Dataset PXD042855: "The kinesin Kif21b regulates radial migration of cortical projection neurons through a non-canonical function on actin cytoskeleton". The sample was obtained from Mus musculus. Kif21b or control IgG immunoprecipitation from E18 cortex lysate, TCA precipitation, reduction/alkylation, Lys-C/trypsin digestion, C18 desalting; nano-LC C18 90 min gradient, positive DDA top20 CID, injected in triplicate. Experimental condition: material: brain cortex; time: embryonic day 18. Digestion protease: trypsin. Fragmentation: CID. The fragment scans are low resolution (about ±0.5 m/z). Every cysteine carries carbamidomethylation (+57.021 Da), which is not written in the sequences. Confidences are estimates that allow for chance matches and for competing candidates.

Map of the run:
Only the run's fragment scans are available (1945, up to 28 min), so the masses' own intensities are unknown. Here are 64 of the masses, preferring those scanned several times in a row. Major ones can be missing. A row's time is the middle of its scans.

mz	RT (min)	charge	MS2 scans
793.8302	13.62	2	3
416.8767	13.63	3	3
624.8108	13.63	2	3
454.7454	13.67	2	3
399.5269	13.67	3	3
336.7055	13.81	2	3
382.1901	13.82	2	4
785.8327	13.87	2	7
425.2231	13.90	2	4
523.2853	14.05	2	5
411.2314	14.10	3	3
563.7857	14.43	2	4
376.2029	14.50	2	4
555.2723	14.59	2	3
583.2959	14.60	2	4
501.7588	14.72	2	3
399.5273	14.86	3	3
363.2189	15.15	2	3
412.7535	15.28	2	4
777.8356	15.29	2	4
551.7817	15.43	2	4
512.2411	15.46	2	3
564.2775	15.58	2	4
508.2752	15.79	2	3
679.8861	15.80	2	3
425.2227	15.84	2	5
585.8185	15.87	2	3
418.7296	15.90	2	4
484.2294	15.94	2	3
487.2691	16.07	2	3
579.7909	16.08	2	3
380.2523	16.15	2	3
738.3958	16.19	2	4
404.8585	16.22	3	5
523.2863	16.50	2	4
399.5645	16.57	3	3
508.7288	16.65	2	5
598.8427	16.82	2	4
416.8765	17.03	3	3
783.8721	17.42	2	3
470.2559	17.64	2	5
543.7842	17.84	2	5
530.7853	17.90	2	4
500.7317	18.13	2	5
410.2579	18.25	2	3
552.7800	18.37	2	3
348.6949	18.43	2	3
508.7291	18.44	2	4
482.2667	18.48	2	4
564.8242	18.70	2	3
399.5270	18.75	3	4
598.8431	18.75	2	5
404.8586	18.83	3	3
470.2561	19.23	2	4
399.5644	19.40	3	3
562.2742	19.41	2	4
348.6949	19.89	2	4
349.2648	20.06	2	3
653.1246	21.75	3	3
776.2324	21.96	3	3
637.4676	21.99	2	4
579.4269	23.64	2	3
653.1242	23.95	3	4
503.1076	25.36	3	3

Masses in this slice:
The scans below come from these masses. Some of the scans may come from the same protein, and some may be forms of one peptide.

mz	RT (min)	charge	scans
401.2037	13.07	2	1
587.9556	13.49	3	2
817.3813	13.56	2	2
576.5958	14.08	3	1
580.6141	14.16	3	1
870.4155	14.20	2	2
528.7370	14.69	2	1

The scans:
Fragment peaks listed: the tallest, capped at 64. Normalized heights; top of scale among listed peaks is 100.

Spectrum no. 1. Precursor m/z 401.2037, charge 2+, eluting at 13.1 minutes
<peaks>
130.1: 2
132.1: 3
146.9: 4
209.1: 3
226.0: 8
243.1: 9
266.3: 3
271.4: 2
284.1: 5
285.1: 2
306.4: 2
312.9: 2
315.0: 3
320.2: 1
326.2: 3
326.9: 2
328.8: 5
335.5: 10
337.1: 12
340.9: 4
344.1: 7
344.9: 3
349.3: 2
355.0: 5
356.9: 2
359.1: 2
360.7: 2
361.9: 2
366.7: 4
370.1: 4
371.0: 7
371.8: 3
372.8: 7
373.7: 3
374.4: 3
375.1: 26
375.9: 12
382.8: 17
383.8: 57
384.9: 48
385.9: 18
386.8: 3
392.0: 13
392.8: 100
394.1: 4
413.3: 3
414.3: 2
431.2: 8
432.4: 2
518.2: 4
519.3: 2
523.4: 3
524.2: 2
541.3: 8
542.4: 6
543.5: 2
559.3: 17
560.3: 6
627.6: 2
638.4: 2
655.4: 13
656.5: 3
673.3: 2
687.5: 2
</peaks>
Match: GANKM[Oxidation]HK (confidence 0.85)
Source protein: Zinc finger X-chromosomal protein (Zfx, P17012)
Assignments:
<peaks>
130.1: 2 ?
132.1: 3 ?
146.9: 4 ?
209.1: 3 ?
226.0: 8 b3-NH3
243.1: 9 b3
266.3: 3 ?
271.4: 2 ?
284.1: 5 y2
285.1: 2 ?
306.4: 2 ?
312.9: 2 ?
315.0: 3 ?
320.2: 1 ?
326.2: 3 ?
326.9: 2 ?
328.8: 5 ?
335.5: 10 ?
337.1: 12 y5++
340.9: 4 ?
344.1: 7 ?
344.9: 3 ?
349.3: 2 ?
355.0: 5 ?
356.9: 2 ?
359.1: 2 ?
360.7: 2 ?
361.9: 2 ?
366.7: 4 ?
370.1: 4 ?
371.0: 7 ?
371.8: 3 ?
372.8: 7 ?
373.7: 3 ?
374.4: 3 ?
375.1: 26 ?
375.9: 12 ?
382.8: 17 ?
383.8: 57 ?
384.9: 48 ?
385.9: 18 ?
386.8: 3 ?
392.0: 13 p-H2O++
392.8: 100 ?
394.1: 4 ?
413.3: 3 ?
414.3: 2 ?
431.2: 8 y3
432.4: 2 y3 13C
518.2: 4 b5
519.3: 2 b5 13C
523.4: 3 ?
524.2: 2 ?
541.3: 8 y4-H2O
542.4: 6 ?
543.5: 2 ?
559.3: 17 y4
560.3: 6 y4 13C
627.6: 2 ?
638.4: 2 ?
655.4: 13 ?
656.5: 3 ?
673.3: 2 ?
687.5: 2 ?
</peaks>

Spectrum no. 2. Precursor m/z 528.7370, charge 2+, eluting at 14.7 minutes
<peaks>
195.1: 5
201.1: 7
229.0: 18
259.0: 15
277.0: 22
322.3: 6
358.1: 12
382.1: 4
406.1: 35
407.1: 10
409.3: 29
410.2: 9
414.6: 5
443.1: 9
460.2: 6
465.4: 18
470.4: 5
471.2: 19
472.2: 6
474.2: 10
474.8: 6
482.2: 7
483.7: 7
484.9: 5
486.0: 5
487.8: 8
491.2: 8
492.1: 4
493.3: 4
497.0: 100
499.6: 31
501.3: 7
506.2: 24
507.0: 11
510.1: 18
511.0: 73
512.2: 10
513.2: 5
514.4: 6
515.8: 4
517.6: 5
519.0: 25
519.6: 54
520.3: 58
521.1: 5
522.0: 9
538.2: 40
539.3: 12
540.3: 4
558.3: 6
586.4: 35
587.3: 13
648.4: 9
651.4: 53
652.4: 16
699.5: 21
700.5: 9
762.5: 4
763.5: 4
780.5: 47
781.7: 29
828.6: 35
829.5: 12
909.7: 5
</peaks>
Match: M[Oxidation]EEIESFR (confidence 0.99)
Source protein: Probable ATP-dependent RNA helicase DDX56 (Ddx56, Q9D0R4)
Assignments:
<peaks>
195.1: 5 ?
201.1: 7 ?
229.0: 18 ?
259.0: 15 b2-H2O
277.0: 22 b2
322.3: 6 y2
358.1: 12 ?
382.1: 4 ?
406.1: 35 b3
407.1: 10 b3 13C
409.3: 29 y3
410.2: 9 y3 13C
414.6: 5 ?
443.1: 9 ?
460.2: 6 ?
465.4: 18 ?
470.4: 5 ?
471.2: 19 ?
472.2: 6 ?
474.2: 10 ?
474.8: 6 ?
482.2: 7 ?
483.7: 7 ?
484.9: 5 ?
486.0: 5 ?
487.8: 8 ?
491.2: 8 a4
492.1: 4 ?
493.3: 4 ?
497.0: 100 ?
499.6: 31 ?
501.3: 7 b4-H2O
506.2: 24 ?
507.0: 11 ?
510.1: 18 ?
511.0: 73 ?
512.2: 10 ?
513.2: 5 ?
514.4: 6 ?
515.8: 4 ?
517.6: 5 ?
519.0: 25 ?
519.6: 54 p-H2O++
520.3: 58 ?
521.1: 5 ?
522.0: 9 ?
538.2: 40 y4
539.3: 12 y4 13C
540.3: 4 ?
558.3: 6 ?
586.4: 35 ?
587.3: 13 ?
648.4: 9 b5
651.4: 53 y5
652.4: 16 y5 13C
699.5: 21 ?
700.5: 9 ?
762.5: 4 y6-H2O
763.5: 4 ?
780.5: 47 y6
781.7: 29 y6 13C
828.6: 35 ?
829.5: 12 ?
909.7: 5 ?
</peaks>

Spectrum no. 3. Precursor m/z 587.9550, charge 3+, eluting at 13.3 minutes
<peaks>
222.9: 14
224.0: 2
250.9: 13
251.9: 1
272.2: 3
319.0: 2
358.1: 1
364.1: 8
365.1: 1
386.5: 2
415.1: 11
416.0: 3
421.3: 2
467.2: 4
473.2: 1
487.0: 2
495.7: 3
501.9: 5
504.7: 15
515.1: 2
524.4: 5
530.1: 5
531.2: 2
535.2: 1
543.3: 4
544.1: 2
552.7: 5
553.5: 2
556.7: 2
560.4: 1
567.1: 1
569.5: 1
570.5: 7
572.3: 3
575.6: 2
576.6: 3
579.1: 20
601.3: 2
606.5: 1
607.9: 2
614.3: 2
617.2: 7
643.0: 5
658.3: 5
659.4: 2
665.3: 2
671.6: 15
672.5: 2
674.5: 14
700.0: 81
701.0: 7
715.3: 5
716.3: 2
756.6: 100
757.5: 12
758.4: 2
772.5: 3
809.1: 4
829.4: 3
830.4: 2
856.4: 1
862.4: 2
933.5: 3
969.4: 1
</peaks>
Match: not identified

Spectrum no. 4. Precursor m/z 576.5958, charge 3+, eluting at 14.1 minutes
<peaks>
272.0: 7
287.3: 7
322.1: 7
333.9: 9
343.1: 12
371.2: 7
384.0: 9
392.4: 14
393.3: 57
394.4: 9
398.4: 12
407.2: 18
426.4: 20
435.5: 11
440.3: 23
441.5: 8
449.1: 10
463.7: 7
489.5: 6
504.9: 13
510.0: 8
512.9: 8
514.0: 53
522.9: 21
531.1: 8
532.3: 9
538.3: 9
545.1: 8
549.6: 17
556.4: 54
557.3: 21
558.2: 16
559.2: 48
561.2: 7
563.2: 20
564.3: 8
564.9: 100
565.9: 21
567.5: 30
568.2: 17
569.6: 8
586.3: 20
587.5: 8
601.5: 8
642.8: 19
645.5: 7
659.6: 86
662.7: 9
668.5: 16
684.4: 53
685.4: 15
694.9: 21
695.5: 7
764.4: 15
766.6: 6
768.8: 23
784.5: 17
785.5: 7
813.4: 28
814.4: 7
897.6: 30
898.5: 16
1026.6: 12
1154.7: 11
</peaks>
Match: EADKCPTLEQYAM[Oxidation]R (confidence 0.99)
Source protein: T-complex protein 1 subunit epsilon (Cct5, P80316)
Assignments:
<peaks>
272.0: 7 ?
287.3: 7 ?
322.1: 7 y2
333.9: 9 ?
343.1: 12 ?
371.2: 7 ?
384.0: 9 ?
392.4: 14 ?
393.3: 57 y3
394.4: 9 y3 13C
398.4: 12 ?
407.2: 18 y6++
426.4: 20 ?
435.5: 11 ?
440.3: 23 ?
441.5: 8 ?
449.1: 10 ?
463.7: 7 y7++
489.5: 6 ?
504.9: 13 ?
510.0: 8 y12+++
512.9: 8 ?
514.0: 53 b9-H2O++ or y8++
522.9: 21 b9++
531.1: 8 ?
532.3: 9 ?
538.3: 9 y4-H2O
545.1: 8 ?
549.6: 17 ?
556.4: 54 y4
557.3: 21 y4 13C
558.2: 16 ?
559.2: 48 ?
561.2: 7 ?
563.2: 20 y9++
564.3: 8 ?
564.9: 100 ?
565.9: 21 ?
567.5: 30 ?
568.2: 17 ?
569.6: 8 ?
586.3: 20 b5-H2O
587.5: 8 b5-H2O 13C
601.5: 8 ?
642.8: 19 y10++
645.5: 7 ?
659.6: 86 b11-H2O++
662.7: 9 ?
668.5: 16 b11++
684.4: 53 y5
685.4: 15 y5 13C
694.9: 21 b12-H2O++
695.5: 7 ?
764.4: 15 y12++
766.6: 6 ?
768.8: 23 ?
784.5: 17 ?
785.5: 7 ?
813.4: 28 y6
814.4: 7 y6 13C
897.6: 30 ?
898.5: 16 ?
1026.6: 12 b9-H2O
1154.7: 11 ?
</peaks>

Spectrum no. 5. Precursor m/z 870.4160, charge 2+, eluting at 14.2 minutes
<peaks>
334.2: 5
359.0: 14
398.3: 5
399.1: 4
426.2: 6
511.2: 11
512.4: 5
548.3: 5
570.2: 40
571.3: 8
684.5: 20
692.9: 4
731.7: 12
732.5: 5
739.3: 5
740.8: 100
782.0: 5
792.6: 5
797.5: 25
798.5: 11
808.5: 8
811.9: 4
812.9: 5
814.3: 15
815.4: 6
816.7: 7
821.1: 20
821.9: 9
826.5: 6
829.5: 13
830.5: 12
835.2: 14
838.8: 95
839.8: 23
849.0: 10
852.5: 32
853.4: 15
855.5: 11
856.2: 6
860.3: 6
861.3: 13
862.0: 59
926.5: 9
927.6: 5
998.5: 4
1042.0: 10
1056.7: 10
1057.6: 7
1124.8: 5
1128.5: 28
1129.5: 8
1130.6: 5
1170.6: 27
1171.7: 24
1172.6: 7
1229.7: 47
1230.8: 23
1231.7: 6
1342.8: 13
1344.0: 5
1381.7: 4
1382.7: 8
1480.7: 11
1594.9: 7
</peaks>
Match: LM[Oxidation]HLTSDELNPNPDK (confidence 0.99)
Source protein: NudC domain-containing protein 1 (Nudcd1, Q6PIP5)
Assignments:
<peaks>
334.2: 5 ?
359.0: 14 y3
398.3: 5 b3
399.1: 4 ?
426.2: 6 ?
511.2: 11 b4
512.4: 5 b4 13C
548.3: 5 ?
570.2: 40 y5
571.3: 8 y5 13C
684.5: 20 y6
692.9: 4 ?
731.7: 12 ?
732.5: 5 ?
739.3: 5 ?
740.8: 100 y13++
782.0: 5 ?
792.6: 5 ?
797.5: 25 y7
798.5: 11 y7 13C
808.5: 8 ?
811.9: 4 ?
812.9: 5 ?
814.3: 15 b7 or y14++
815.4: 6 ?
816.7: 7 ?
821.1: 20 ?
821.9: 9 ?
826.5: 6 ?
829.5: 13 ?
830.5: 12 ?
835.2: 14 ?
838.8: 95 ?
839.8: 23 ?
849.0: 10 ?
852.5: 32 ?
853.4: 15 ?
855.5: 11 ?
856.2: 6 ?
860.3: 6 ?
861.3: 13 p-H2O++
862.0: 59 ?
926.5: 9 y8
927.6: 5 y8 13C
998.5: 4 ?
1042.0: 10 ?
1056.7: 10 b9
1057.6: 7 b9 13C
1124.8: 5 ?
1128.5: 28 y10
1129.5: 8 y10 13C
1130.6: 5 ?
1170.6: 27 b10
1171.7: 24 b10 13C
1172.6: 7 ?
1229.7: 47 y11
1230.8: 23 y11 13C
1231.7: 6 ?
1342.8: 13 y12
1344.0: 5 y12 13C
1381.7: 4 b12
1382.7: 8 ?
1480.7: 11 ?
1594.9: 7 ?
</peaks>

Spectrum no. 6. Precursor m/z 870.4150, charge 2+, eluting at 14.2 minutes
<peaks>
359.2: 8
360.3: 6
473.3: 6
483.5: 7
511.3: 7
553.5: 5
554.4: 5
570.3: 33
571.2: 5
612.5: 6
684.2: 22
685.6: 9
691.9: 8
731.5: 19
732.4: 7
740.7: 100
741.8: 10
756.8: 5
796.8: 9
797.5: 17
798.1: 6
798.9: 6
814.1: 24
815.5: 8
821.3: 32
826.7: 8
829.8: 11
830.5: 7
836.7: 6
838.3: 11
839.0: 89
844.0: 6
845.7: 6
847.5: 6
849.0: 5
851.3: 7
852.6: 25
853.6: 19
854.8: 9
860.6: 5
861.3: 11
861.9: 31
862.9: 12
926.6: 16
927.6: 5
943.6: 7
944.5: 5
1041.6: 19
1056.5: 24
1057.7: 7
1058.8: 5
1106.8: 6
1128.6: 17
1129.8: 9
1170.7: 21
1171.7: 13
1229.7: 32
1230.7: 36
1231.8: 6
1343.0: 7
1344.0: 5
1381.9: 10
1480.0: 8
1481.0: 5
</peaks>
The same precursor as scan 5 and at about the same time. Shared peaks include scan 5's b12, y3, y5, y7, y8, y10, y11 and y13++.
Match: LM[Oxidation]HLTSDELNPNPDK (confidence 0.99)
Source protein: NudC domain-containing protein 1 (Nudcd1, Q6PIP5)
Assignments:
<peaks>
359.2: 8 y3
360.3: 6 ?
473.3: 6 y4
483.5: 7 a4
511.3: 7 b4
553.5: 5 y5-NH3
554.4: 5 ?
570.3: 33 y5
571.2: 5 y5 13C
612.5: 6 b5
684.2: 22 ?
685.6: 9 ?
691.9: 8 ?
731.5: 19 ?
732.4: 7 ?
740.7: 100 y13++
741.8: 10 ?
756.8: 5 ?
796.8: 9 ?
797.5: 17 y7
798.1: 6 ?
798.9: 6 ?
814.1: 24 y14++
815.5: 8 ?
821.3: 32 ?
826.7: 8 ?
829.8: 11 ?
830.5: 7 ?
836.7: 6 ?
838.3: 11 ?
839.0: 89 ?
844.0: 6 ?
845.7: 6 ?
847.5: 6 ?
849.0: 5 ?
851.3: 7 ?
852.6: 25 ?
853.6: 19 ?
854.8: 9 ?
860.6: 5 ?
861.3: 11 ?
861.9: 31 p-H2O++
862.9: 12 ?
926.6: 16 y8
927.6: 5 y8 13C
943.6: 7 b8
944.5: 5 b8 13C
1041.6: 19 y9
1056.5: 24 b9
1057.7: 7 b9 13C
1058.8: 5 ?
1106.8: 6 ?
1128.6: 17 y10
1129.8: 9 y10 13C
1170.7: 21 b10
1171.7: 13 b10 13C
1229.7: 32 y11
1230.7: 36 ?
1231.8: 6 ?
1343.0: 7 ?
1344.0: 5 ?
1381.9: 10 b12
1480.0: 8 ?
1481.0: 5 ?
</peaks>

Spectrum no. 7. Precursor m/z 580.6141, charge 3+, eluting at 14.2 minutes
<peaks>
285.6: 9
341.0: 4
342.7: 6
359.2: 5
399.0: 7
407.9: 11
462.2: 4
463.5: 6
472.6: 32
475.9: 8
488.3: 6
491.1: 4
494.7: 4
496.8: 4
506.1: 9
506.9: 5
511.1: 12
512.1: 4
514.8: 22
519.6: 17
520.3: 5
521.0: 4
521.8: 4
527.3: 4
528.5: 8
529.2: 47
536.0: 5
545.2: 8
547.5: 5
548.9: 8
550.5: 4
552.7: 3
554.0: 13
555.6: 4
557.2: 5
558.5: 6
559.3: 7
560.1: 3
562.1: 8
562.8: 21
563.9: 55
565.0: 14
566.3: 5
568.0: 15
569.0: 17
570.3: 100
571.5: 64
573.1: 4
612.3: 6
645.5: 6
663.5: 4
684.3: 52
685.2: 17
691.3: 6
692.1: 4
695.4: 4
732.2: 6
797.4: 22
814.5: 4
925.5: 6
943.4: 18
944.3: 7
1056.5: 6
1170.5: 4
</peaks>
The same neutral mass as scan 5, in a different charge state and at about the same time. Recurring here: that scan's b9, b10, y3, y5, y6 and y7.
Match: LM[Oxidation]HLTSDELNPNPDK (confidence 0.98)
Source protein: NudC domain-containing protein 1 (Nudcd1, Q6PIP5)
Assignments:
<peaks>
285.6: 9 y5++
341.0: 4 ?
342.7: 6 y6++
359.2: 5 y3
399.0: 7 ?
407.9: 11 b7++
462.2: 4 ?
463.5: 6 ?
472.6: 32 b8++
475.9: 8 ?
488.3: 6 ?
491.1: 4 ?
494.7: 4 ?
496.8: 4 ?
506.1: 9 ?
506.9: 5 ?
511.1: 12 ?
512.1: 4 ?
514.8: 22 ?
519.6: 17 ?
520.3: 5 ?
521.0: 4 ?
521.8: 4 ?
527.3: 4 ?
528.5: 8 ?
529.2: 47 b9++
536.0: 5 ?
545.2: 8 ?
547.5: 5 ?
548.9: 8 ?
550.5: 4 ?
552.7: 3 ?
554.0: 13 ?
555.6: 4 ?
557.2: 5 ?
558.5: 6 ?
559.3: 7 ?
560.1: 3 ?
562.1: 8 ?
562.8: 21 ?
563.9: 55 ?
565.0: 14 ?
566.3: 5 ?
568.0: 15 ?
569.0: 17 ?
570.3: 100 y5
571.5: 64 ?
573.1: 4 ?
612.3: 6 b5
645.5: 6 ?
663.5: 4 ?
684.3: 52 y6
685.2: 17 y6 13C
691.3: 6 b12++
692.1: 4 ?
695.4: 4 ?
732.2: 6 ?
797.4: 22 y7
814.5: 4 ?
925.5: 6 ?
943.4: 18 b8
944.3: 7 b8 13C
1056.5: 6 b9
1170.5: 4 b10
</peaks>

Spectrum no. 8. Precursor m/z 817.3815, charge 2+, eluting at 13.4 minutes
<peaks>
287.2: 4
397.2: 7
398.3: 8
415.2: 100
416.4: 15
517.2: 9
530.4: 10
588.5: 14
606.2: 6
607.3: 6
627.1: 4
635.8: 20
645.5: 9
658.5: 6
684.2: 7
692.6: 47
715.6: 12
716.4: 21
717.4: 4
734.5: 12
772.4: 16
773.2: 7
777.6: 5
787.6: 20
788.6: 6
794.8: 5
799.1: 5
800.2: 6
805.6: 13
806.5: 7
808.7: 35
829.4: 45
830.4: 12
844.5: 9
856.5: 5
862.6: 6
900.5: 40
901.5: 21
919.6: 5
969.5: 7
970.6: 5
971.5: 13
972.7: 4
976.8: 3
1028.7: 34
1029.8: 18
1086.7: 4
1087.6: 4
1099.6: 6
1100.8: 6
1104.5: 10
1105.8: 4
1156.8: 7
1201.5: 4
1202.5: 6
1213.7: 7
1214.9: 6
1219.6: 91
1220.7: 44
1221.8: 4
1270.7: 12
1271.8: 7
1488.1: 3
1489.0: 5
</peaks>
Match: SYLGGGAGAAGGGGADPGNK (confidence 0.99)
Source protein: Transcriptional repressor protein YY1 (Yy1, Q00899)
Assignments:
<peaks>
287.2: 4 ?
397.2: 7 ?
398.3: 8 y4-NH3
415.2: 100 y4
416.4: 15 ?
517.2: 9 b6-H2O
530.4: 10 y5
588.5: 14 b7-H2O
606.2: 6 b7
607.3: 6 y16++
627.1: 4 ?
635.8: 20 y17++
645.5: 9 b8-H2O
658.5: 6 y7
684.2: 7 ?
692.6: 47 y18++
715.6: 12 y8
716.4: 21 b9-H2O
717.4: 4 b9-H2O 13C
734.5: 12 b9
772.4: 16 y9
773.2: 7 y9 13C
777.6: 5 a10
787.6: 20 b10-H2O
788.6: 6 b10-H2O 13C
794.8: 5 ?
799.1: 5 ?
800.2: 6 ?
805.6: 13 b10
806.5: 7 b10 13C
808.7: 35 p-H2O++
829.4: 45 y10
830.4: 12 y10 13C
844.5: 9 b11-H2O
856.5: 5 ?
862.6: 6 b11
900.5: 40 y11
901.5: 21 ?
919.6: 5 b12
969.5: 7 ?
970.6: 5 ?
971.5: 13 y12
972.7: 4 ?
976.8: 3 ?
1028.7: 34 y13
1029.8: 18 y13 13C
1086.7: 4 b15-H2O
1087.6: 4 ?
1099.6: 6 y14
1100.8: 6 ?
1104.5: 10 b15
1105.8: 4 ?
1156.8: 7 y15
1201.5: 4 b16-H2O
1202.5: 6 ?
1213.7: 7 y16
1214.9: 6 y16 13C
1219.6: 91 b16
1220.7: 44 b16 13C
1221.8: 4 ?
1270.7: 12 y17
1271.8: 7 y17 13C
1488.1: 3 ?
1489.0: 5 ?
</peaks>

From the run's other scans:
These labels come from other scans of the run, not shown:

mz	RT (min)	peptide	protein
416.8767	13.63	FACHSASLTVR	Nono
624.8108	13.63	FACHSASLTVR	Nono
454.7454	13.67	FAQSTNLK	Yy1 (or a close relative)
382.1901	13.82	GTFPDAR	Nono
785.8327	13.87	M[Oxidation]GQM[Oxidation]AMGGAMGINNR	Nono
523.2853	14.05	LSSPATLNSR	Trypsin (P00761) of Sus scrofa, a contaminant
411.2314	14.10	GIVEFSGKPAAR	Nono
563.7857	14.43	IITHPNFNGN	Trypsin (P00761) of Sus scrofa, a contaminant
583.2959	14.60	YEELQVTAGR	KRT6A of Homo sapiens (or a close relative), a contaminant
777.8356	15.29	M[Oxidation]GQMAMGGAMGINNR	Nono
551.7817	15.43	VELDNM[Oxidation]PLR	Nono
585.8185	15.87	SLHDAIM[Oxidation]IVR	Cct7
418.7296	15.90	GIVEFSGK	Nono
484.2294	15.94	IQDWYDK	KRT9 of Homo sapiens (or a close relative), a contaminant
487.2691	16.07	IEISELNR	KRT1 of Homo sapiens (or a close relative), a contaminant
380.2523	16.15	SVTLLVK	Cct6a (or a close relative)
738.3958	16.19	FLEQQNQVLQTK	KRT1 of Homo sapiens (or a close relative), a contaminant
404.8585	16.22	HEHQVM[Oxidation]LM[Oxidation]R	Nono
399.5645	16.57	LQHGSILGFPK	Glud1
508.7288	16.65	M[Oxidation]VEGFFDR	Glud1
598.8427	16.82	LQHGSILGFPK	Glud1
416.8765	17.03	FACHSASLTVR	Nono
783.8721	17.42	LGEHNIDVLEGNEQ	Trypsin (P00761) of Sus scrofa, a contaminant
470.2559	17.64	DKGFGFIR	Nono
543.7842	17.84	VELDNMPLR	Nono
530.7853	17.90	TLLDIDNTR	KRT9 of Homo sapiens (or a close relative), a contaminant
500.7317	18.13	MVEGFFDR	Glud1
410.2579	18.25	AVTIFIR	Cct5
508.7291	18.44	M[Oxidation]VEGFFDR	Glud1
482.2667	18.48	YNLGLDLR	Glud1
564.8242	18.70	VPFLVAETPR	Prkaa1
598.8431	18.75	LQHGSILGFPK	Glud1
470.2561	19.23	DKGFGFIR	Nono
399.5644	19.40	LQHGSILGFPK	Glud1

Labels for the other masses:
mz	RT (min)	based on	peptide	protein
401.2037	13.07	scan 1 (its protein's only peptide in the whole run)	GANKM[Oxidation]HK	Zfx (rests on one peptide)
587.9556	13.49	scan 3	unlabelled	-
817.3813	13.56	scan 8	SYLGGGAGAAGGGGADPGNK	Yy1
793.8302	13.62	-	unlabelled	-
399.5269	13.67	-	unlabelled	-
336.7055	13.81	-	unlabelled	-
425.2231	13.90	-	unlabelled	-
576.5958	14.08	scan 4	EADKCPTLEQYAM[Oxidation]R	Cct5
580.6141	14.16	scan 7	LM[Oxidation]HLTSDELNPNPDK	Nudcd1
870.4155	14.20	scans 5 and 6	LM[Oxidation]HLTSDELNPNPDK	Nudcd1
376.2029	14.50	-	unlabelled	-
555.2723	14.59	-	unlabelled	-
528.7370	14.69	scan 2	M[Oxidation]EEIESFR	Ddx56
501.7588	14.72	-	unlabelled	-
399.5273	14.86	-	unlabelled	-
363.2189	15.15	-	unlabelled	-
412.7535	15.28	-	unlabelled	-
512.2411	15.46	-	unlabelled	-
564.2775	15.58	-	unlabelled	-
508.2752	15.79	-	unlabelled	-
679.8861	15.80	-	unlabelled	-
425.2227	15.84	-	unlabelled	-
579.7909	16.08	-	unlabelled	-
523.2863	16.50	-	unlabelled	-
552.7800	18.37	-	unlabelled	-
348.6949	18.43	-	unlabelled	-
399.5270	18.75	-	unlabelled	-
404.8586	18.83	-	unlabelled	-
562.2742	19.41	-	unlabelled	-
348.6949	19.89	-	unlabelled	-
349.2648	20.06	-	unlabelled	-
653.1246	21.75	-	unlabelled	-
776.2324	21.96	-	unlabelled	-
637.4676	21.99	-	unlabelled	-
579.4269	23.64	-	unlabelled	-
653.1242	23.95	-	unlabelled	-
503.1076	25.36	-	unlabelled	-